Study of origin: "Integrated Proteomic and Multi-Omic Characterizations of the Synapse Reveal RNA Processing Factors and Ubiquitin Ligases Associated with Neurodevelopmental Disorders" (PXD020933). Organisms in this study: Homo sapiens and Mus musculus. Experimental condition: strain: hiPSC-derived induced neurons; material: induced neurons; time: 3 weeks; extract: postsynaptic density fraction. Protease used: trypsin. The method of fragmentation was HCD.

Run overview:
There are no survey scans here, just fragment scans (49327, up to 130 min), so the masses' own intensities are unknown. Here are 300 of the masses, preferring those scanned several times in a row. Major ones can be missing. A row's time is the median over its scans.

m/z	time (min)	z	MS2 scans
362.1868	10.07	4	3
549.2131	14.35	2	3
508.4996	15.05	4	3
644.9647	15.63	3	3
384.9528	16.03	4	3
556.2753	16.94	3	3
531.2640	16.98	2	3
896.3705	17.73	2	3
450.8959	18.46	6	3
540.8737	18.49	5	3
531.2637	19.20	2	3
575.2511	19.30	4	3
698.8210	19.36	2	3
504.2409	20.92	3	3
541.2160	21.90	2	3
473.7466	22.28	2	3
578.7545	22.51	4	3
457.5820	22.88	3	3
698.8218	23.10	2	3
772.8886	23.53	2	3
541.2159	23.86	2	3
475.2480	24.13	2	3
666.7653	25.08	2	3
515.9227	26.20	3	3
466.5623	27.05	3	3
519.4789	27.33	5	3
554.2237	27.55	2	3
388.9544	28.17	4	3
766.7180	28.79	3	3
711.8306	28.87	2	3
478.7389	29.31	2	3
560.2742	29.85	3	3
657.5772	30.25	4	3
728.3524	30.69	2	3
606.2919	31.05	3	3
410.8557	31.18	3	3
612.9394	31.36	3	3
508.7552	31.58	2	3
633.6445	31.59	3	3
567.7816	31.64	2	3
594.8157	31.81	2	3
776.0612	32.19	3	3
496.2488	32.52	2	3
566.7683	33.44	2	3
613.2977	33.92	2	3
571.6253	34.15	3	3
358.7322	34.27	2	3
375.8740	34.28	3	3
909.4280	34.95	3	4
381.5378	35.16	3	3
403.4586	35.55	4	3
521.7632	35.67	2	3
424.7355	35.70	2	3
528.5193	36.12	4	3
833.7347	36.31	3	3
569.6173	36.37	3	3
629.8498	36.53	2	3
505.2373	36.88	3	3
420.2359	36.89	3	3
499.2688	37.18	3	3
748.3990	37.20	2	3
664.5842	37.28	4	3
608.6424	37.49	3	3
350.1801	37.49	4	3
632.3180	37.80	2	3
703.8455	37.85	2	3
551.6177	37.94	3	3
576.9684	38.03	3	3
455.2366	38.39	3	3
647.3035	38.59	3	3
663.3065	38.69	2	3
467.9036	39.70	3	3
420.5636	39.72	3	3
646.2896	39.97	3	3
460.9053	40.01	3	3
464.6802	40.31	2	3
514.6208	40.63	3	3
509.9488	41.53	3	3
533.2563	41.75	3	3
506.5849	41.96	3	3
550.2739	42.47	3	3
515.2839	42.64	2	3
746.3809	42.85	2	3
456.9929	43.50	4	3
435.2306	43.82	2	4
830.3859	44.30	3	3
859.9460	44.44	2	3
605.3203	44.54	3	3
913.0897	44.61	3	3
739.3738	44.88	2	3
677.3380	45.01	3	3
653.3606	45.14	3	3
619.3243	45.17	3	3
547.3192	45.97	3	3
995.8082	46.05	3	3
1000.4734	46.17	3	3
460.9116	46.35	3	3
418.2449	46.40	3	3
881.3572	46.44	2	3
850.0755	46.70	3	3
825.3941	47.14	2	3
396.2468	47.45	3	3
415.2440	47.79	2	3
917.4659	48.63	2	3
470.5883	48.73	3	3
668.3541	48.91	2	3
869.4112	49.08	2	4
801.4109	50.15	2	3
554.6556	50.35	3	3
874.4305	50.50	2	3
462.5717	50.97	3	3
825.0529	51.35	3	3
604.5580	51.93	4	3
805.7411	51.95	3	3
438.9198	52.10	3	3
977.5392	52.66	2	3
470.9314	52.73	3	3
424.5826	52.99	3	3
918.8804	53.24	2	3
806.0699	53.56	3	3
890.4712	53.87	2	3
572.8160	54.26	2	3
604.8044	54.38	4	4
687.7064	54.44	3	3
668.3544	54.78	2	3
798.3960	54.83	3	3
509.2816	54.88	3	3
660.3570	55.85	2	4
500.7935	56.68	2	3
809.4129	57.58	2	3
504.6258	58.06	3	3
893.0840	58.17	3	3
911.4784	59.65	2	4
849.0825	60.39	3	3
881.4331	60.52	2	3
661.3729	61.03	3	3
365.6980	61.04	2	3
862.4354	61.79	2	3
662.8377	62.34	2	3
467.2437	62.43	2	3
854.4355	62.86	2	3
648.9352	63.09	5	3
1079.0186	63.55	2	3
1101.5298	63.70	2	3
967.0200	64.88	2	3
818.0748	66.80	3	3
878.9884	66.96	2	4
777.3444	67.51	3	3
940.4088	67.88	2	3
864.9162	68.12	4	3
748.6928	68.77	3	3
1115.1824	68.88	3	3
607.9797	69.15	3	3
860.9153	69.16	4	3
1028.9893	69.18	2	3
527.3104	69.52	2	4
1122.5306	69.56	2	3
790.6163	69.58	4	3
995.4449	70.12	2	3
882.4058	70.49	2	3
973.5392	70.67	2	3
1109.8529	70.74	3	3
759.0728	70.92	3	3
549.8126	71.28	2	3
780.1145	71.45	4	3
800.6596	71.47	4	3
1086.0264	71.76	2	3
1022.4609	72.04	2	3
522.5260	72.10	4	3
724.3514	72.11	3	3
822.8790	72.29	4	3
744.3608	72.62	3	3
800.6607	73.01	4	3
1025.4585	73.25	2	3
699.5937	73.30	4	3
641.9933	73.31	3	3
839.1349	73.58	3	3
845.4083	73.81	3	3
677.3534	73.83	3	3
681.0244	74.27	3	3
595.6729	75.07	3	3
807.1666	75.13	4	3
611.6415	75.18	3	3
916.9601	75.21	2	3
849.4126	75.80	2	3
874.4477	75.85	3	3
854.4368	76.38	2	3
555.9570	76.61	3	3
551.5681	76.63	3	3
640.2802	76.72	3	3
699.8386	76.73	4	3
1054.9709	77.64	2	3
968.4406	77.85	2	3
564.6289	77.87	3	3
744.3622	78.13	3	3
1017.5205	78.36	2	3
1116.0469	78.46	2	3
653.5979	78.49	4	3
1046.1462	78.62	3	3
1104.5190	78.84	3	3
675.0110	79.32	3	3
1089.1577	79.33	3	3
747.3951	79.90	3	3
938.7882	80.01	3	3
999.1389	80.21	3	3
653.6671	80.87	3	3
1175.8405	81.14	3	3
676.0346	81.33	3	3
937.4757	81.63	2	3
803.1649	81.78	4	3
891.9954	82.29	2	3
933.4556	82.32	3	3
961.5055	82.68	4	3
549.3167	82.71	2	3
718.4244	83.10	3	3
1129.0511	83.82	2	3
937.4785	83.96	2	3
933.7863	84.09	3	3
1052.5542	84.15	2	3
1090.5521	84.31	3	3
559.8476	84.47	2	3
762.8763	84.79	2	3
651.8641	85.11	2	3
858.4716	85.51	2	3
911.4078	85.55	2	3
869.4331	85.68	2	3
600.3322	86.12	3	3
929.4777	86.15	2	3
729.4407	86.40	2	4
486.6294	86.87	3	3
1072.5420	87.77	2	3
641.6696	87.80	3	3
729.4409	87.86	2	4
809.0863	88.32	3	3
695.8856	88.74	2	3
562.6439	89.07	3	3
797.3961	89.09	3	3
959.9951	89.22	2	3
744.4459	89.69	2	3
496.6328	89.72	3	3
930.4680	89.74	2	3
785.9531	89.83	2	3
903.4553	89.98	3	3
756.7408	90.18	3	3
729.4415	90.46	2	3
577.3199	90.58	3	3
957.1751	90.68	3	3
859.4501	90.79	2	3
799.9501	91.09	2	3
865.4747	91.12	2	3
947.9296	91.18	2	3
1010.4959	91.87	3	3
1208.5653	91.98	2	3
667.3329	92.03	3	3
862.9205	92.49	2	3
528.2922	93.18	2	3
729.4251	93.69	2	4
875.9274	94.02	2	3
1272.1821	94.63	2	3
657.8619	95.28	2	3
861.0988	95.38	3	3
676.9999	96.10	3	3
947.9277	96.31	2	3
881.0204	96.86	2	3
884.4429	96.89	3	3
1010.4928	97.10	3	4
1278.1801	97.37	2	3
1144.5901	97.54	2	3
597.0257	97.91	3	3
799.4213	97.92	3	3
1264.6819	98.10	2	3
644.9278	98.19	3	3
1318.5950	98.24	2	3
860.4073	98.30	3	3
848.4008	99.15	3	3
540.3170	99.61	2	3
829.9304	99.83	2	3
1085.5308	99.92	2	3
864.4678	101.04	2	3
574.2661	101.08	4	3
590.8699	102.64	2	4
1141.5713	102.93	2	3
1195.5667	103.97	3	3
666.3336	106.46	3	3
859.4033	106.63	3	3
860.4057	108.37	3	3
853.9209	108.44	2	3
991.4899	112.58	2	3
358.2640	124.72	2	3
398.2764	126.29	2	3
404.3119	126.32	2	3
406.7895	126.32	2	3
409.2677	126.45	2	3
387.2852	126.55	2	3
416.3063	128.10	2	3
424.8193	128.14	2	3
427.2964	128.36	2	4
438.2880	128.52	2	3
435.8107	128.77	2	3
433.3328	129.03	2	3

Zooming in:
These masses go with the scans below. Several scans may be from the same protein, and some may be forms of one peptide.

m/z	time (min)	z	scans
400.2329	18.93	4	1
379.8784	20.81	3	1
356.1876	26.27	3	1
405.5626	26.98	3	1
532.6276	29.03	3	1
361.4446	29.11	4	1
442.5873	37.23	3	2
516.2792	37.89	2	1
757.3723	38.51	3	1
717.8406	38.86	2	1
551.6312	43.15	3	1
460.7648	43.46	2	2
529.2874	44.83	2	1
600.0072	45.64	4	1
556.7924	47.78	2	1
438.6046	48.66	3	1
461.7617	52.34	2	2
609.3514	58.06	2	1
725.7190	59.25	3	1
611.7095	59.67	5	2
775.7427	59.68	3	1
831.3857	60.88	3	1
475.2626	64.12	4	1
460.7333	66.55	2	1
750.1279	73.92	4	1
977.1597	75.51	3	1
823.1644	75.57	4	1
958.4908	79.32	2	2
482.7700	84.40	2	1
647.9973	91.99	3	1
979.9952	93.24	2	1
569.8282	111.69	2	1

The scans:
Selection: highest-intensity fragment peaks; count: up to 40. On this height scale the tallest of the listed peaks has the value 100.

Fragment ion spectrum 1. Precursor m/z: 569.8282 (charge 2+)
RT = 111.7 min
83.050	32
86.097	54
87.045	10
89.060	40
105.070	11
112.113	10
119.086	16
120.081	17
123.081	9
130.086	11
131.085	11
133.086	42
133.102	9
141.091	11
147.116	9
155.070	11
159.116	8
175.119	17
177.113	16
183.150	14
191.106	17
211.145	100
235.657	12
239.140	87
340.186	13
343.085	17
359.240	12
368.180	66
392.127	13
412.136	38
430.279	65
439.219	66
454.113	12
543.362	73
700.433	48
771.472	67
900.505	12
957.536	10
Best hit: none found

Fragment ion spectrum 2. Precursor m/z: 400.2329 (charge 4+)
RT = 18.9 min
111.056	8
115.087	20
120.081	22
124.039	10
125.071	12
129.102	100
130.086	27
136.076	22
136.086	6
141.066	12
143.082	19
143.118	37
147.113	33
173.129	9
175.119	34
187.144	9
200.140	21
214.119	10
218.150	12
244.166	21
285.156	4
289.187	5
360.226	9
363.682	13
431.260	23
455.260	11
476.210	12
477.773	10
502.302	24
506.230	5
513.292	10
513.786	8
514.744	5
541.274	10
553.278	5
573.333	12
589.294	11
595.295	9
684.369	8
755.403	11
Best hit: KAPGTKGTAAAAAAAAAAK [secure, 99%]
From: Large ribosomal subunit protein eL14 (RPL14, P50914)
Ions assigned: 129.102: y1-H2O, 130.086: y1-NH3, 147.113: y1, 200.140: b2, 214.119: int. AAA, 218.150: y2, 285.156: int. AAAA, 289.187: y3, 360.226: y4, 431.260: y5, 455.260: b5, 477.773: b11++, 502.302: y6, 513.292: b12++, 573.333: y7

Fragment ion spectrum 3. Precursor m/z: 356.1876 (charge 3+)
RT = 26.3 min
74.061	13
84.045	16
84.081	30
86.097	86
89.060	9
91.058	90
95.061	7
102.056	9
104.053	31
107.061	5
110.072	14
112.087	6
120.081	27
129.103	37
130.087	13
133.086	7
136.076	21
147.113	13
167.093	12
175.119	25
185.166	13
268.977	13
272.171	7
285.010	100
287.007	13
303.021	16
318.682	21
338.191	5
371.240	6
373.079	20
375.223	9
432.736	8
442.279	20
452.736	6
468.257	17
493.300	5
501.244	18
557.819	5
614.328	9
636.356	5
Best hit: MADLH(cam)AVPR [probable, 90%]
From: Dihydropyrimidinase-related protein 3 (DPYSL3, Q14195)
Ions assigned: 86.097: L/I immonium, 104.053: M immonium, 110.072: H immonium, 112.087: R-NH3 immonium, 175.119: y1, 272.171: y2, 318.682: y5++, 371.240: y3, 375.223: y6++, 432.736: y7++, 442.279: y4, 468.257: y8++, 636.356: y5

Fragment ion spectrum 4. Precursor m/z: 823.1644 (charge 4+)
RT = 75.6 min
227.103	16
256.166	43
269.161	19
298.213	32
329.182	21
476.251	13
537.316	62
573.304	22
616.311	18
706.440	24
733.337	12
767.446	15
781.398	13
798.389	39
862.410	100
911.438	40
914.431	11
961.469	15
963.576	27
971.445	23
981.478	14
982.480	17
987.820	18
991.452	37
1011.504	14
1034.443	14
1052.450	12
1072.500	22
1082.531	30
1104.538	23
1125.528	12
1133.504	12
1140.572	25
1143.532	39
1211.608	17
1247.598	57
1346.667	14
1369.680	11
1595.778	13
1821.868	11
Best hit: AALAGGTTM(ox)IIDHVVPEPESSLTEAYEKWR at M+2 [probable, 90%]
From: Dihydropyrimidinase-related protein 3 (DPYSL3, Q14195)
Ions assigned: 256.166: b3, 781.398: y5, 798.389: y13++, 911.438: y15++, 981.478: y7, 982.480: y7 isotope, 987.820: y26+++, 1011.504: y27+++, 1082.531: y8, 1369.680: y11, 1595.778: y13, 1821.868: y15

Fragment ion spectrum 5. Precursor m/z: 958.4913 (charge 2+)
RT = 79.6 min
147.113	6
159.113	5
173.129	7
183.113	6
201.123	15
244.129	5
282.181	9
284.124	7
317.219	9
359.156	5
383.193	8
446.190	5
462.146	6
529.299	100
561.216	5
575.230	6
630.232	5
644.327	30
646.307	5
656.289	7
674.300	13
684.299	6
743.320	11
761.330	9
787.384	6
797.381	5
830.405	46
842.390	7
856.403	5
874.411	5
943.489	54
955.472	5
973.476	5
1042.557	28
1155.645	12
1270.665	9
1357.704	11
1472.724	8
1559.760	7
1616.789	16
Best hit: ISVGSDSDLVIWDPDAVK [secure, 99%]
From: Dihydropyrimidinase-related protein 3 (DPYSL3, Q14195)
Ions assigned: 147.113: y1, 173.129: a2, 183.113: b2-H2O, 201.123: b2, 244.129: int. SVG, 282.181: b3-H2O, 284.124: int. PDA, 317.219: y3, 359.156: int. VGSD, 383.193: int. PDAV, 529.299: y5, 644.327: y6, 646.307: b7, 743.320: b8-H2O, 761.330: b8, 830.405: y7, 856.403: b9-H2O, 874.411: b9, 943.489: y8, 955.472: b10-H2O, 973.476: b10, 1042.557: y9, 1155.645: y10, 1270.665: y11, 1357.704: y12, 1472.724: y13, 1559.760: y14, 1616.789: y15

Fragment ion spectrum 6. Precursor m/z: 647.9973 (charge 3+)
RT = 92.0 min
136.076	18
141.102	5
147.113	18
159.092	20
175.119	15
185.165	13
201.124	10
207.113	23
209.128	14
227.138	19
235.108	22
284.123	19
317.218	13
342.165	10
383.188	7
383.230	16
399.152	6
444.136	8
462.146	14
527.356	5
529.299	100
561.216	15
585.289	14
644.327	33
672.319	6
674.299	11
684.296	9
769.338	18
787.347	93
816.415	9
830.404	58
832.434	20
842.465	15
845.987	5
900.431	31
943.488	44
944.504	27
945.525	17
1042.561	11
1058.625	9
Compared with scan 5, this peptide measures about 26.00 Da heavier. Shared peaks include that scan's y1, y3, y5, y6, y7, y8 and y9. Moved by the same mass: scan 5's b7 to 672.319, b8 to 787.347, b9 to 900.431.
Best hit: (+26)-ISVGSDSDLVIWDPDAVK [probable, 90%]
From: Dihydropyrimidinase-related protein 3 (DPYSL3, Q14195)
Ions assigned: 147.113: y1, 159.092: W immonium, 209.128: b2-H2O, 227.138: b2, 284.123: int. PDA, 317.218: y3, 383.230: b4, 399.152: int. DPDA, 529.299: y5, 585.289: b6, 644.327: y6, 672.319: b7, 769.338: b8-H2O, 787.347: b8, 830.404: y7, 900.431: b9, 943.488: y8, 1042.561: y9

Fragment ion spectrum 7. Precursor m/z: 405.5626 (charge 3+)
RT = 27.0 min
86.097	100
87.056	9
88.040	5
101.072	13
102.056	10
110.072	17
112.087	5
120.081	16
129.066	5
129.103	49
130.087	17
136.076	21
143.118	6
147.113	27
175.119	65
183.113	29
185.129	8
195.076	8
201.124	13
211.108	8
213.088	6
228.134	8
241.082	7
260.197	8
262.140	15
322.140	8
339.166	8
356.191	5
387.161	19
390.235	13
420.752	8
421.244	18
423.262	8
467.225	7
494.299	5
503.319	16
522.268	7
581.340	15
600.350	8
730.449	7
Best hit: QEVQNLIKDK [secure, 98%]
From: Dihydropyrimidinase-related protein 3 (DPYSL3, Q14195)
Ions assigned: 86.097: L/I immonium, 87.056: N immonium, 88.040: D immonium, 101.072: a1, 102.056: E immonium, 129.103: y1-H2O, 130.087: y1-NH3, 147.113: y1, 228.134: int. VQ, 241.082: b2-NH3, 262.140: y2, 339.166: b3-H2O, 356.191: int. QNL, 390.235: y3, 420.752: y7-H2O++, 421.244: y7-NH3++, 467.225: b4-H2O, 503.319: y4, 730.449: y6

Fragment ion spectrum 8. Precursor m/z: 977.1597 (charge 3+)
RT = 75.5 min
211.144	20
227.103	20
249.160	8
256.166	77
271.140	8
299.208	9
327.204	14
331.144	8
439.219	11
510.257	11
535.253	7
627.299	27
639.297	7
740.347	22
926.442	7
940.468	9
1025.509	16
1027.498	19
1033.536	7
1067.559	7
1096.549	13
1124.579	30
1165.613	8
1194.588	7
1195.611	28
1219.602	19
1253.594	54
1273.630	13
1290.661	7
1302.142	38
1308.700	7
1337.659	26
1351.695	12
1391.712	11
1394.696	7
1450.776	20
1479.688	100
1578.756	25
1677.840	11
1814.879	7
Best hit: AALAGGTTMIIDHVVPEPESSLTEAYEK [secure, 99%]
From: Dihydropyrimidinase-related protein 3 (DPYSL3, Q14195)
Ions assigned: 227.103: int. PE, 256.166: b3, 299.208: a4, 327.204: b4, 439.219: y3, 510.257: y4, 627.299: y11++, 639.297: y5, 740.347: y6, 940.468: y8, 1027.498: y9, 1194.588: y21++, 1253.594: y11, 1273.630: y23++, 1302.142: y24++, 1337.659: y25++, 1351.695: b14, 1450.776: b15, 1479.688: y13, 1578.756: y14, 1677.840: y15, 1814.879: y16

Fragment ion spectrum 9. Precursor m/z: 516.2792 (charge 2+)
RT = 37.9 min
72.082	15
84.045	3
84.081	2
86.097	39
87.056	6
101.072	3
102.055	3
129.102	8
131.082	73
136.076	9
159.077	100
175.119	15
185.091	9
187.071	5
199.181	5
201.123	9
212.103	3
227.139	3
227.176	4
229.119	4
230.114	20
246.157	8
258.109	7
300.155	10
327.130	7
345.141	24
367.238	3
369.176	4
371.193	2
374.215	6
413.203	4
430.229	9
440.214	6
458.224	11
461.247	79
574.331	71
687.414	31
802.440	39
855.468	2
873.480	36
Best hit: SAADLISQAR [secure, 99%]
From: Dihydropyrimidinase-related protein 3 (DPYSL3, Q14195)
Ions assigned: 84.045: Q-NH3 immonium, 86.097: L/I immonium, 101.072: Q immonium, 131.082: a2, 159.077: b2, 175.119: y1, 187.071: int. AD, 199.181: int. LI-CO, 201.123: int. IS, 212.103: b3-H2O, 227.176: int. LI, 229.119: int. DL, 230.114: b3, 246.157: y2, 258.109: int. AAD, 300.155: int. ADL, 327.130: b4-H2O, 345.141: b4, 371.193: int. AADL, 374.215: y3, 430.229: a5, 440.214: b5-H2O, 458.224: b5, 461.247: y4, 574.331: y5, 687.414: y6, 802.440: y7, 855.468: y8-H2O, 873.480: y8

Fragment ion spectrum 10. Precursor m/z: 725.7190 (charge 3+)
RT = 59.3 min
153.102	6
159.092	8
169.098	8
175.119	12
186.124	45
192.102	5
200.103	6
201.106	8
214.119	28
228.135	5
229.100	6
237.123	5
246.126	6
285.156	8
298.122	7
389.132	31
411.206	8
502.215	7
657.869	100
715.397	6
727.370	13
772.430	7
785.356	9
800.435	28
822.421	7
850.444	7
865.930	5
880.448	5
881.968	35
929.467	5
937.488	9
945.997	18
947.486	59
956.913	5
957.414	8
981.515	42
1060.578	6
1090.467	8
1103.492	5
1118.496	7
Best hit: NVAQYGLDPATRYPNLNLR [probable, 90%]
From: [F-actin]-monooxygenase MICAL1 (MICAL1, Q8TDZ2)
Ions assigned: 169.098: int. PA, 175.119: y1, 186.124: a2, 200.103: int. AQ, 214.119: b2, 228.135: int. NL, 285.156: b3, 657.869: y11++, 800.435: y14++, 881.968: y15++, 937.488: y16-NH3++, 945.997: y16++, 981.515: y17++

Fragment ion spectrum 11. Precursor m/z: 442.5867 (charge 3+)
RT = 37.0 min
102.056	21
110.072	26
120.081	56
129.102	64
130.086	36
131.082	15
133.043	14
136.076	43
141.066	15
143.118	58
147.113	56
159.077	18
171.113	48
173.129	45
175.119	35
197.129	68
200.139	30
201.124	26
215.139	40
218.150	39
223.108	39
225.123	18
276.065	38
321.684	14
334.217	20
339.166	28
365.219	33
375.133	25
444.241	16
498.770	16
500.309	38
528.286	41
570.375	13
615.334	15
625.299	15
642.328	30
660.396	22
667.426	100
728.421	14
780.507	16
Best hit: VAVC(cam)DIPPRGLK at M+1 [probable, 90%]
From: Tubulin beta-3 chain (TUBB3, Q13509) (or a close relative)
Ions assigned: 129.102: y1-H2O, 130.086: y1-NH3, 133.043: C(cam) immonium, 143.118: a2, 147.113: y1, 171.113: b2, 334.217: y6++, 375.133: int. VC(cam)D, 528.286: y9++, 570.375: y5, 667.426: y6, 780.507: y7

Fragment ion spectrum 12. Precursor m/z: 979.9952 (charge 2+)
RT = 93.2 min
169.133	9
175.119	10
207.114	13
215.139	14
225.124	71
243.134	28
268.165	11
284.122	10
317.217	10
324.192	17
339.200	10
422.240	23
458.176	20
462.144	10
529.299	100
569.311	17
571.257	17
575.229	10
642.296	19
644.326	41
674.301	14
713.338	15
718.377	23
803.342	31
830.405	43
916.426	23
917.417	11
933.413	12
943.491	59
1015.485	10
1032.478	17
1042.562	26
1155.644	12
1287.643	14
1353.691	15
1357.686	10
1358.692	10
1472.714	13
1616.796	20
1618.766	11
Against scan 5, the neutral mass is about 43.01 Da heavier. Shared peaks include that scan's y6, y7, y8, y9, y10, y12, y13 and y15. Moved by the same mass: scan 5's b9 to 917.417.
Best hit: (carb)-ISVGSDSDLVIWDPDAVK [favoured, 80%]
From: Dihydropyrimidinase-related protein 3 (DPYSL3, Q14195), if the peptide is right
Ions assigned: 284.122: int. PDA, 317.217: y3, 529.299: y5, 569.311: y10-H2O++, 644.326: y6, 830.405: y7, 917.417: b9, 943.491: y8, 1042.562: y9, 1155.644: y10, 1357.686: y12, 1358.692: y12 isotope, 1472.714: y13, 1616.796: y15

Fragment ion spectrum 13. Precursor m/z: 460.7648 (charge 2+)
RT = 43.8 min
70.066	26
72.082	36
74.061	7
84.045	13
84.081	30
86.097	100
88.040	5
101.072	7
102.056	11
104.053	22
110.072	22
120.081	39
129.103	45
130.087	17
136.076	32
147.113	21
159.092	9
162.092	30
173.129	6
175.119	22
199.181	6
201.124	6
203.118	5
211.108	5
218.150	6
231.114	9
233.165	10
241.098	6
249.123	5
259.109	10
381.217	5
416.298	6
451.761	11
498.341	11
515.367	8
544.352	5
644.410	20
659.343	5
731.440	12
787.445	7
Best hit: EFEVLRK [favoured, 80%]
From: Inhibitor of nuclear factor kappa-B kinase subunit epsilon (IKBKE, Q14164), if the peptide is right
Ions assigned: 72.082: V immonium, 84.045: E-H2O immonium, 84.081: K-NH3 immonium, 86.097: L/I immonium, 102.056: a1, 120.081: F immonium, 129.103: y1-H2O, 130.087: y1-NH3, 147.113: y1, 249.123: a2, 259.109: b2-H2O, 416.298: y3, 451.761: p-H2O++, 498.341: y4-NH3, 515.367: y4, 644.410: y5

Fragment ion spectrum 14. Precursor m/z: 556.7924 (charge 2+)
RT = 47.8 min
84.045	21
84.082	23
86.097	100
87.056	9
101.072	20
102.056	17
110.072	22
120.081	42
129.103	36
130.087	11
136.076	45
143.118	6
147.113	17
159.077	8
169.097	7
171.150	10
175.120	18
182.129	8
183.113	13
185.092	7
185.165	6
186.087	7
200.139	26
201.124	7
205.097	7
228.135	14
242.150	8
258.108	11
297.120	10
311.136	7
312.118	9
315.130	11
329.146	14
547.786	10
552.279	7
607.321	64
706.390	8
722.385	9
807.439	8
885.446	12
Best hit: QVYGLNFGSK [favoured, 70%]
From: Protein enabled homolog (ENAH, Q8N8S7), if the peptide is right
Ions assigned: 84.045: Q-NH3 immonium, 84.082: K-NH3 immonium, 86.097: L/I immonium, 87.056: N immonium, 101.072: a1, 120.081: F immonium, 129.103: y1-H2O, 130.087: y1-NH3, 136.076: Y immonium, 147.113: y1, 200.139: a2, 205.097: int. FG, 228.135: b2, 547.786: p-H2O++, 552.279: y5, 722.385: y7, 885.446: y8

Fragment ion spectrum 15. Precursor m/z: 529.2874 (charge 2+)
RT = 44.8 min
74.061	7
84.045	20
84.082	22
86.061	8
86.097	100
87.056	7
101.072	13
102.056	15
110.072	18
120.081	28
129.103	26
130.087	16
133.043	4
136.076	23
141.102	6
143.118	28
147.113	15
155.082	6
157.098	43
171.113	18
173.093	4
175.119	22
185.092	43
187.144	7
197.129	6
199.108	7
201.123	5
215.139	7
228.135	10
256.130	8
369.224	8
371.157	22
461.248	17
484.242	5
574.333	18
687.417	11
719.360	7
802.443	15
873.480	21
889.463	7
Relative to scan 9, the neutral mass is about 26.02 Da heavier. Shared peaks include that scan's y1, y4, y5, y6, y7 and y8. Shifted by that mass: scan 9's b2 to 185.092, b3 to 256.130, b4 to 371.157, b5 to 484.242.
Best hit: (+26)-SAADLISQAR [favoured, 80%]
From: Dihydropyrimidinase-related protein 3 (DPYSL3, Q14195), if the peptide is right
Ions assigned: 84.045: Q-NH3 immonium, 86.061: a1, 86.097: L/I immonium, 101.072: Q immonium, 157.098: a2, 175.119: y1, 185.092: b2, 201.123: int. IS, 228.135: a3, 256.130: b3, 371.157: b4, 461.248: y4, 484.242: b5, 574.333: y5, 687.417: y6, 802.443: y7, 873.480: y8

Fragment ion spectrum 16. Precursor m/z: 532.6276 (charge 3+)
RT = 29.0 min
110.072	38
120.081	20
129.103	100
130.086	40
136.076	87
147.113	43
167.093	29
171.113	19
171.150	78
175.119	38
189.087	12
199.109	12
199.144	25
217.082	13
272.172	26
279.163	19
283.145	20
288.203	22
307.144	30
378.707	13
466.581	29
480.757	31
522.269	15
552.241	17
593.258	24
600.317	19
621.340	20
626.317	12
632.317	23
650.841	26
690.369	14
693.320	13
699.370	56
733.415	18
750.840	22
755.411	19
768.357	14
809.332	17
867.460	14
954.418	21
Best hit: VVPTTDHIDTEKLK [probable, 90%]
From: TIP41-like protein (TIPRL, O75663)
Ions assigned: 110.072: H immonium, 129.103: y1-H2O, 130.086: y1-NH3, 147.113: y1, 171.150: a2, 199.144: b2, 466.581: y12+++, 552.241: int. PTTDH, 600.317: y10++, 650.841: y11++, 690.369: y12-H2O++, 699.370: y12++, 733.415: y6

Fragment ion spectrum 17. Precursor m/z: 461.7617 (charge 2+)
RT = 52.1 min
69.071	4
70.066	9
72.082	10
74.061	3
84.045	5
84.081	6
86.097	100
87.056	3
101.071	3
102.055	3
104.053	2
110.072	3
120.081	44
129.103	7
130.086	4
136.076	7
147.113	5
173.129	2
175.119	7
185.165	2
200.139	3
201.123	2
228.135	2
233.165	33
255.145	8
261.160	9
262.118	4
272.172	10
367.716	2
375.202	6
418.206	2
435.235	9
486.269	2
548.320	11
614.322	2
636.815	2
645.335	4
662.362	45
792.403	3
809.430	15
Best hit: IFNLYPR [secure, 99%]
From: Dihydropyrimidinase-related protein 3 (DPYSL3, Q14195) (or a close relative)
Ions assigned: 70.066: P immonium, 86.097: L/I immonium, 87.056: N immonium, 120.081: F immonium, 136.076: Y immonium, 175.119: y1, 200.139: int. NL-CO, 228.135: int. NL, 233.165: a2, 255.145: y2-NH3, 261.160: b2, 262.118: int. FN, 272.172: y2, 375.202: b3, 418.206: y3-NH3, 435.235: y3, 548.320: y4, 645.335: y5-NH3, 662.362: y5, 792.403: y6-NH3, 809.430: y6

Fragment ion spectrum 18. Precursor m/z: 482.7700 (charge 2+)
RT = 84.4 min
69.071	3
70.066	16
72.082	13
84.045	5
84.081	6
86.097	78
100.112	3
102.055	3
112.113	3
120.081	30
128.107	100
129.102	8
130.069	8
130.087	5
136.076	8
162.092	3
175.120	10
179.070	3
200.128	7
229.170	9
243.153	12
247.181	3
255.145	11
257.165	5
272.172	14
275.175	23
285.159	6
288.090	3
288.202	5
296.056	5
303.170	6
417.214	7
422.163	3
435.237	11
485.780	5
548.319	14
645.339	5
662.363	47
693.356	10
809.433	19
Compared with scan 17, this peptide measures about 42.02 Da heavier. Shared peaks include scan 17's y1, y2, y3, y4, y5 and y6. Moved by the same mass: scan 17's b2 to 303.170, b3 to 417.214.
Best hit: (ac)-IFNLYPR [probable, 85%]
From: Dihydropyrimidinase-related protein 3 (DPYSL3, Q14195) (or a close relative)
Ions assigned: 70.066: P immonium, 86.097: L/I immonium, 120.081: F immonium, 128.107: a1, 136.076: Y immonium, 175.120: y1, 255.145: y2-NH3, 272.172: y2, 275.175: a2, 285.159: b2-H2O, 303.170: b2, 417.214: b3, 435.237: y3, 548.319: y4, 645.339: y5-NH3, 662.363: y5, 693.356: b5, 809.433: y6

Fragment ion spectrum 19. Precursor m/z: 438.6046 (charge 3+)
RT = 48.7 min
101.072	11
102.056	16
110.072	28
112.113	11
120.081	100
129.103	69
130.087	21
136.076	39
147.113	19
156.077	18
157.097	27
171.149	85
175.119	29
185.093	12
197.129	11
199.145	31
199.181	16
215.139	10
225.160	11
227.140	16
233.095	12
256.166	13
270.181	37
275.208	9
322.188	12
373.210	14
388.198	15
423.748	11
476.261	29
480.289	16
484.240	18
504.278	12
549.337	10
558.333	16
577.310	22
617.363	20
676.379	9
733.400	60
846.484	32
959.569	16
Best hit: VVGVLLGSWQKK [secure, 99%]
From: 26S proteasome non-ATPase regulatory subunit 7 (PSMD7, P51665)
Ions assigned: 101.072: Q immonium, 129.103: y1-H2O, 130.087: y1-NH3, 147.113: y1, 171.149: a2, 199.145: b2, 256.166: b3, 270.181: int. GVL, 275.208: y2, 423.748: y7++, 480.289: y8++, 558.333: y10++, 676.379: y5, 733.400: y6, 846.484: y7, 959.569: y8

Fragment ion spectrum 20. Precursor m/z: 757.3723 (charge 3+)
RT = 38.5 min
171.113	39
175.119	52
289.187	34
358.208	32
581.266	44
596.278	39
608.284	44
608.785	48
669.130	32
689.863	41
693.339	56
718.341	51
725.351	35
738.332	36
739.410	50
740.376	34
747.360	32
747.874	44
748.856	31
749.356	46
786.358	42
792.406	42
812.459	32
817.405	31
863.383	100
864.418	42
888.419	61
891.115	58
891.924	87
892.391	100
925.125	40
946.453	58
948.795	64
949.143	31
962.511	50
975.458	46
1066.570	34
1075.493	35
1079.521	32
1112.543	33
Best hit: AVATGKM(ox)DENQFVAVTSTN(deam)AAK [probable, 85%]
From: Dihydropyrimidinase-related protein 3 (DPYSL3, Q14195) (or a close relative)
Ions assigned: 171.113: b2, 289.187: y3, 581.266: b11++, 693.339: y7, 792.406: y8, 863.383: y16-NH3++, 962.511: y10

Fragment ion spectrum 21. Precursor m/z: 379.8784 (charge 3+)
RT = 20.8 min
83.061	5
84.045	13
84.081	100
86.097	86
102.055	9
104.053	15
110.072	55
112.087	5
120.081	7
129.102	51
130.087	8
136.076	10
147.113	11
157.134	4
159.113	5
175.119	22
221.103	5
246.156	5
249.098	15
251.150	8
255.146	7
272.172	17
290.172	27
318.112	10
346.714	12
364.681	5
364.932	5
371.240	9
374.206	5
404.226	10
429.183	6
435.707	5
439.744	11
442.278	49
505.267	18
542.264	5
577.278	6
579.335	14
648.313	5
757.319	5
Relative to scan 3, this peptide measures about 71.07 Da heavier. Shared peaks include that scan's y1, y2, y3 and y4.
Best hit: KMADLHAVPR [secure, 99%]
From: Dihydropyrimidinase-related protein 3 (DPYSL3, Q14195)
Ions assigned: 84.081: K-NH3 immonium, 86.097: L/I immonium, 104.053: M immonium, 110.072: H immonium, 112.087: R-NH3 immonium, 175.119: y1, 251.150: int. LH, 255.146: y2-NH3, 272.172: y2, 290.172: y5++, 318.112: int. MAD, 346.714: y6++, 371.240: y3, 374.206: p-NH3+++, 404.226: y7++, 429.183: b4-NH3, 439.744: y8++, 442.278: y4, 505.267: y9++, 542.264: b5-NH3, 579.335: y5

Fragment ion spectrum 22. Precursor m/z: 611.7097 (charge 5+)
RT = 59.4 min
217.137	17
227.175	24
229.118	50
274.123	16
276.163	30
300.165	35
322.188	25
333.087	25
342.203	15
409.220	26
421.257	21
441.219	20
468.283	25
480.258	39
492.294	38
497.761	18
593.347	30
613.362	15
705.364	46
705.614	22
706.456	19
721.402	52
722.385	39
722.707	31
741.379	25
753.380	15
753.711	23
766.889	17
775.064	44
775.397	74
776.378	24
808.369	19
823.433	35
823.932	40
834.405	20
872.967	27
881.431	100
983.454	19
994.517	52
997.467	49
Best hit: unassigned

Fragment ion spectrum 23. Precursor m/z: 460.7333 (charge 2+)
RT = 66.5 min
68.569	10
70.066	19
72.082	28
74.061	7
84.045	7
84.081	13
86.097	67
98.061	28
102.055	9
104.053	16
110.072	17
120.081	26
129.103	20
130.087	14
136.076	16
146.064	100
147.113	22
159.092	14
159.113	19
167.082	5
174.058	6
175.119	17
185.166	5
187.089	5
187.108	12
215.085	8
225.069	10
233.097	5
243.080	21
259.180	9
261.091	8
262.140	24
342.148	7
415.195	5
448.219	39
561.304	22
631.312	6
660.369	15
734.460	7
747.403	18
Best hit: (+26)-M(ox)SVIWDK [probable, 90%]
From: Dihydropyrimidinase-related protein 3 (DPYSL3, Q14195) (or a close relative)
Ions assigned: 72.082: V immonium, 84.081: K-NH3 immonium, 86.097: L/I immonium, 104.053: M immonium, 129.103: y1-H2O, 130.087: y1-NH3, 146.064: a1, 147.113: y1, 159.092: W immonium, 159.113: int. SV-CO, 174.058: b1, 187.108: int. SV, 233.097: a2, 243.080: b2-H2O, 261.091: b2, 262.140: y2, 342.148: b3-H2O, 415.195: int. IWD, 448.219: y3, 561.304: y4, 660.369: y5, 747.403: y6

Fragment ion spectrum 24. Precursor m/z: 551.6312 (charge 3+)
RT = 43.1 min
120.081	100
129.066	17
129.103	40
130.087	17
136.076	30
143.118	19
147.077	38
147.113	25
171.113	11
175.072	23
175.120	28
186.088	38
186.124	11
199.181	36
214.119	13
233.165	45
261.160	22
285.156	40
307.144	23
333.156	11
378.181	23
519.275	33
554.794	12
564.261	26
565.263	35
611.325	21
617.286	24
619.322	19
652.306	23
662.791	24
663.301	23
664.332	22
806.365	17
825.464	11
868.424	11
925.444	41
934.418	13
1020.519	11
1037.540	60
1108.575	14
Best hit: IFANVAPDTINNHVK [probable, 90%]
From: Nuclear receptor-binding protein (Nrbp1, D3YUV1, Mus musculus)
Ions assigned: 120.081: F immonium, 129.103: y1-H2O, 130.087: y1-NH3, 147.113: y1, 233.165: a2, 261.160: b2, 285.156: int. ANV, 333.156: int. FAN, 519.275: y9++, 554.794: y10++, 611.325: y5, 825.464: y7, 1020.519: y9-NH3, 1037.540: y9, 1108.575: y10

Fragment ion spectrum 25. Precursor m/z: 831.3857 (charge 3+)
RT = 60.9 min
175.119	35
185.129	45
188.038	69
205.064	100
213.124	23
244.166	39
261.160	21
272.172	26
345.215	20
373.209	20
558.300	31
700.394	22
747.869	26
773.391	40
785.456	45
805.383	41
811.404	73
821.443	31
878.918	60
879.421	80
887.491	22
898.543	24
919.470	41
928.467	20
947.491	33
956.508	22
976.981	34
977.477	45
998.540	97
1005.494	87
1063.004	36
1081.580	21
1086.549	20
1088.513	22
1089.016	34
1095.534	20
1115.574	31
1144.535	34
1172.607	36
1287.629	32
Best hit: GM(ox)YDGPVFDLTTT(ph)PKGGTPAGSAR [favoured, 80%]
From: Dihydropyrimidinase-related protein 3 (DPYSL3, Q14195), if the peptide is right
Ions assigned: 175.119: y1, 205.064: b2, 558.300: y6, 747.869: y15++, 773.391: y9, 805.383: y16++, 878.918: y17++, 879.421: y17++ isotope, 956.508: y20-H3PO4++, 976.981: y19++, 977.477: y19++ isotope, 998.540: y11, 1005.494: y20++, 1063.004: y21++, 1081.580: y12-H3PO4, 1144.535: y22++

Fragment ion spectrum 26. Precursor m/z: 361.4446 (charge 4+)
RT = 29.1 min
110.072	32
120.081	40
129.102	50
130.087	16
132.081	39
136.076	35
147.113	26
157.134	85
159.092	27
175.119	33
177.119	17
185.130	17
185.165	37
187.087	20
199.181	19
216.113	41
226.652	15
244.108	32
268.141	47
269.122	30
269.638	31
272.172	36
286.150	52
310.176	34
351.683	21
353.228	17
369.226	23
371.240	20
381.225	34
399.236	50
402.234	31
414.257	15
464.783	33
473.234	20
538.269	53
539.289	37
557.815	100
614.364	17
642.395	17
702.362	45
Best hit: ERIVGWYHTGPK [secure, 99%]
From: 26S proteasome non-ATPase regulatory subunit 7 (PSMD7, P51665)
Ions assigned: 110.072: H immonium, 129.102: y1-H2O, 130.087: y1-NH3, 136.076: Y immonium, 147.113: y1, 159.092: W immonium, 268.141: b2-H2O, 269.122: b2-NH3, 286.150: b2, 351.683: y6++, 371.240: a3, 381.225: b3-H2O, 399.236: b3, 402.234: y4, 473.234: y8++, 539.289: y5, 702.362: y6

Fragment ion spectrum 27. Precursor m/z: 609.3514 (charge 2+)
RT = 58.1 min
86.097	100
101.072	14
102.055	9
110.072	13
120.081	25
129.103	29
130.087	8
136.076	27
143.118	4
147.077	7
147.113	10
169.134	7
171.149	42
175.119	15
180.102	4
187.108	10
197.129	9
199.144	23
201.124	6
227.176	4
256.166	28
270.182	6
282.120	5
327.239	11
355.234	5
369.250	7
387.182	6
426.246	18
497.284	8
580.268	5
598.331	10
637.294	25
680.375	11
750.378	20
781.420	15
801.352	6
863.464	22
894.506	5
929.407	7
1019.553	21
Relative to scan 19, this peptide measures about 96.10 Da lighter. The peaks in common include scan 19's b2, b3 and y1. Shifted by that mass: scan 19's y5 to 580.268 (y4 here), y6 to 637.294 (y5 here), y7 to 750.378 (y6 here), y8 to 863.464 (y7 here).
Best hit: VVGVLLGSW(diox)QK [probable, 85%]
From: 26S proteasome non-ATPase regulatory subunit 7 (PSMD7, P51665)
Ions assigned: 86.097: L/I immonium, 101.072: Q immonium, 129.103: y1-H2O, 130.087: y1-NH3, 147.113: y1, 171.149: a2, 199.144: b2, 227.176: int. LL, 256.166: b3, 270.182: int. GVL, 327.239: a4, 355.234: b4, 369.250: int. VGVL, 580.268: y4, 637.294: y5, 750.378: y6, 863.464: y7, 1019.553: y9

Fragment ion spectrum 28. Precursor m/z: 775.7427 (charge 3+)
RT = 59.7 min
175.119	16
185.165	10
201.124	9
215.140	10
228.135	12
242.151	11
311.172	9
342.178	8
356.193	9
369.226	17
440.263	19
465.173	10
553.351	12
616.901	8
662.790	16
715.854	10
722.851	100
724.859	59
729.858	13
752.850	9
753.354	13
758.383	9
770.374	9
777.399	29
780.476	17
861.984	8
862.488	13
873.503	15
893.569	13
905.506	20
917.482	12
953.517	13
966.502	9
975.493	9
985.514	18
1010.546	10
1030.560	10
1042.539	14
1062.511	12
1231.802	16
Best hit: AGLNC(cam)STENM(ox)PIKINLIAPPR [secure, 99%]
From: Eukaryotic translation initiation factor 2 subunit 1 (EIF2S1, P05198)
Ions assigned: 175.119: y1, 242.151: b3, 356.193: b4, 369.226: y3, 440.263: y4, 553.351: y5, 780.476: y7, 861.984: y15++, 862.488: y15++ isotope, 873.503: y16-CH4SO++, 905.506: y16++, 953.517: y17-CH4SO++, 985.514: y17++, 1010.546: y18-CH4SO++, 1042.539: y18++, 1231.802: y11

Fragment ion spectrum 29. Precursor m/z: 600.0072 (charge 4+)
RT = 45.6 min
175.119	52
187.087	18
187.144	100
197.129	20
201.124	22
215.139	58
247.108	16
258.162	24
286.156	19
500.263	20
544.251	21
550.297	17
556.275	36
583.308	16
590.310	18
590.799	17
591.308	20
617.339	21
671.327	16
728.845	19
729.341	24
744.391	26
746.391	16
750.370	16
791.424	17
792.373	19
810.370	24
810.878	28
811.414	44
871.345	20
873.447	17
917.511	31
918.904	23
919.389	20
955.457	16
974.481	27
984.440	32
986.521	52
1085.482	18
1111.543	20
Best hit: VWC(cam)DGC(cam)YDMVHYGHSNQLR [secure, 99%]
From: Ethanolamine-phosphate cytidylyltransferase (PCYT2, Q99447)
Ions assigned: 175.119: y1, 258.162: a2, 286.156: b2, 556.275: y9++, 617.339: y5, 671.327: y11++, 728.845: y12++, 729.341: y12++ isotope, 810.370: y13++, 810.878: y13++ isotope, 811.414: y7, 918.904: y15++, 974.481: y8, 1111.543: y9

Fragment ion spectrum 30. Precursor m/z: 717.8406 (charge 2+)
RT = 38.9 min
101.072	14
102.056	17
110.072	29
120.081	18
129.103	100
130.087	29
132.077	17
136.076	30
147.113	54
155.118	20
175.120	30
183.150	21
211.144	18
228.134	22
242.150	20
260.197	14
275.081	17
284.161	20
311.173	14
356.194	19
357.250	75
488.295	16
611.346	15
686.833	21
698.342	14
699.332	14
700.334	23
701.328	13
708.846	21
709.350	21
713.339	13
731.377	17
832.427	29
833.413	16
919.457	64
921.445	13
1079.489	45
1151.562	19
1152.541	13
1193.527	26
Best hit: AGLNC(cam)STENMPIK [secure, 99%]
From: Eukaryotic translation initiation factor 2 subunit 1 (EIF2S1, P05198)
Ions assigned: 101.072: a2, 102.056: E immonium, 129.103: y1-H2O, 130.087: y1-NH3, 147.113: y1, 183.150: int. PI-CO, 211.144: int. PI, 228.134: int. LN, 242.150: b3, 260.197: y2, 275.081: int. NC(cam), 356.194: b4, 357.250: y3, 488.295: y4, 731.377: y6, 832.427: y7, 919.457: y8, 1079.489: y9, 1193.527: y10

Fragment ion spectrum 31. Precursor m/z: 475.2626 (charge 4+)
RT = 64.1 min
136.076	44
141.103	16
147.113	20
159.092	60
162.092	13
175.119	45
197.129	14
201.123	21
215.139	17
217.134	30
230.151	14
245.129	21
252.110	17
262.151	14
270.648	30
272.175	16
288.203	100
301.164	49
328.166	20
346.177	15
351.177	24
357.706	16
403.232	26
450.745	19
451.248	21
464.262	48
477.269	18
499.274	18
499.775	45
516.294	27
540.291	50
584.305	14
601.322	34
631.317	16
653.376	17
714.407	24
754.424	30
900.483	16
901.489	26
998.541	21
Best hit: HNVLHLWPFTIHDLR [secure, 99%]
From: [F-actin]-monooxygenase MICAL1 (MICAL1, Q8TDZ2)
Ions assigned: 159.092: W immonium, 175.119: y1, 197.129: int. TI-H2O, 215.139: int. TI, 217.134: int. PF-CO, 245.129: int. PF, 252.110: b2, 270.648: y4++, 288.203: y2, 301.164: b5++, 328.166: int. PFT-H2O, 346.177: int. PFT, 351.177: b3, 357.706: b6++, 403.232: y3, 450.745: b7++, 451.248: y7++, 464.262: b4, 499.274: b8++, 499.775: y8++, 540.291: y4, 601.322: b5, 653.376: y5, 714.407: b6, 754.424: y6, 900.483: b7, 901.489: y7, 998.541: y8

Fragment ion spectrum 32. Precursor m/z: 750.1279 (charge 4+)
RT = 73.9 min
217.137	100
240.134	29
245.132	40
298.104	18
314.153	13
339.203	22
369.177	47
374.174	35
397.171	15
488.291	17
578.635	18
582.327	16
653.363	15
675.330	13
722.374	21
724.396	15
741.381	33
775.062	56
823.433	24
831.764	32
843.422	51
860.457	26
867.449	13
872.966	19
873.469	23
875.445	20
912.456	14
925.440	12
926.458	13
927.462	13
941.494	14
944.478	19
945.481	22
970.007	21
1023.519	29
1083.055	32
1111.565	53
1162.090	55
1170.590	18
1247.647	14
Best hit: MLEMGITGPEGHVLSRPEELEAEAVFR [probable, 90%]
From: Dihydropyrimidinase-related protein 3 (DPYSL3, Q14195)
Ions assigned: 217.137: a2, 245.132: b2, 374.174: b3, 722.374: y19+++, 741.381: y20+++, 775.062: y21+++, 823.433: y14++, 831.764: y23+++, 872.966: y15++, 873.469: y15++ isotope, 875.445: y24+++, 941.494: y16++, 970.007: y17++, 1083.055: y19++, 1111.565: y20++, 1162.090: y21++

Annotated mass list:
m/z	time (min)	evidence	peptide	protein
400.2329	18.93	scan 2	KAPGTKGTAAAAAAAAAAK	RPL14
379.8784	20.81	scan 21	KMADLHAVPR	DPYSL3
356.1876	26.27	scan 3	MADLH(cam)AVPR	DPYSL3
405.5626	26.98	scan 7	QEVQNLIKDK	DPYSL3
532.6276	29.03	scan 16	VVPTTDHIDTEKLK	TIPRL
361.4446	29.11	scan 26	ERIVGWYHTGPK	PSMD7
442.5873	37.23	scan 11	VAVC(cam)DIPPRGLK at M+1	TUBB3 (or a close relative)
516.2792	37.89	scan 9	SAADLISQAR	DPYSL3
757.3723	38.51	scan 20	AVATGKM(ox)DENQFVAVTSTN(deam)AAK	DPYSL3 (or a close relative)
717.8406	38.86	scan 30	AGLNC(cam)STENMPIK	EIF2S1
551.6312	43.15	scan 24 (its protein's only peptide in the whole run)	IFANVAPDTINNHVK	Nrbp1 (rests on one peptide)
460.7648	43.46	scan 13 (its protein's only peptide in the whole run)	EFEVLRK (uncertain)	IKBKE, if the peptide is right (rests on one peptide)
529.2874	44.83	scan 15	(+26)-SAADLISQAR (uncertain)	DPYSL3, if the peptide is right
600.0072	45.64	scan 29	VWC(cam)DGC(cam)YDMVHYGHSNQLR	PCYT2
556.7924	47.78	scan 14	QVYGLNFGSK (uncertain)	ENAH, if the peptide is right
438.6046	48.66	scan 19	VVGVLLGSWQKK	PSMD7
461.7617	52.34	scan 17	IFNLYPR	DPYSL3 (or a close relative)
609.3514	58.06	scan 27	VVGVLLGSW(diox)QK	PSMD7
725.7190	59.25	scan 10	NVAQYGLDPATRYPNLNLR	MICAL1
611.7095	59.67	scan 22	unknown	-
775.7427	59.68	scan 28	AGLNC(cam)STENM(ox)PIKINLIAPPR	EIF2S1
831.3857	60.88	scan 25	GM(ox)YDGPVFDLTTT(ph)PKGGTPAGSAR (uncertain)	DPYSL3, if the peptide is right
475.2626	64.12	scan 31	HNVLHLWPFTIHDLR	MICAL1
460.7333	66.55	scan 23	(+26)-M(ox)SVIWDK	DPYSL3 (or a close relative)
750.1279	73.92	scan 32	MLEMGITGPEGHVLSRPEELEAEAVFR	DPYSL3
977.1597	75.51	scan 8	AALAGGTTMIIDHVVPEPESSLTEAYEK	DPYSL3
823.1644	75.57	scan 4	AALAGGTTM(ox)IIDHVVPEPESSLTEAYEKWR at M+2	DPYSL3
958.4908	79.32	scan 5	ISVGSDSDLVIWDPDAVK	DPYSL3
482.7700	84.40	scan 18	(ac)-IFNLYPR	DPYSL3 (or a close relative)
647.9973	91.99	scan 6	(+26)-ISVGSDSDLVIWDPDAVK	DPYSL3
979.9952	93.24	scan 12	(carb)-ISVGSDSDLVIWDPDAVK (uncertain)	DPYSL3, if the peptide is right
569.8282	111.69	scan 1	unknown	-

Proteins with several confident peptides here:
- Scans 3, 4, 5, 6, 7, 8, 9, 17, 18, 20, 21, 23 and 32: 11 peptides of Dihydropyrimidinase-related protein 3 (DPYSL3, Q14195). These scans cover residues 95-124, 150-159, 212-238, 259-268, 362-397, 401-418 and 487-496 of its 570 residues. 3 of the peptides could also come from a close relative. Scans 12, 15 and 25 may belong here too.
- Scans 10 and 31: 2 peptides of [F-actin]-monooxygenase MICAL1 (MICAL1, Q8TDZ2). These scans cover residues 122-136 and 454-472 of its 1067 residues.
- Scans 19, 26 and 27: 3 peptides of 26S proteasome non-ATPase regulatory subunit 7 (PSMD7, P51665). These scans cover residues 35-46 and 89-100 of its 324 residues.
- Scans 28 and 30: 2 peptides of Eukaryotic translation initiation factor 2 subunit 1 (EIF2S1, P05198). These scans cover residues 214-234 of its 315 residues.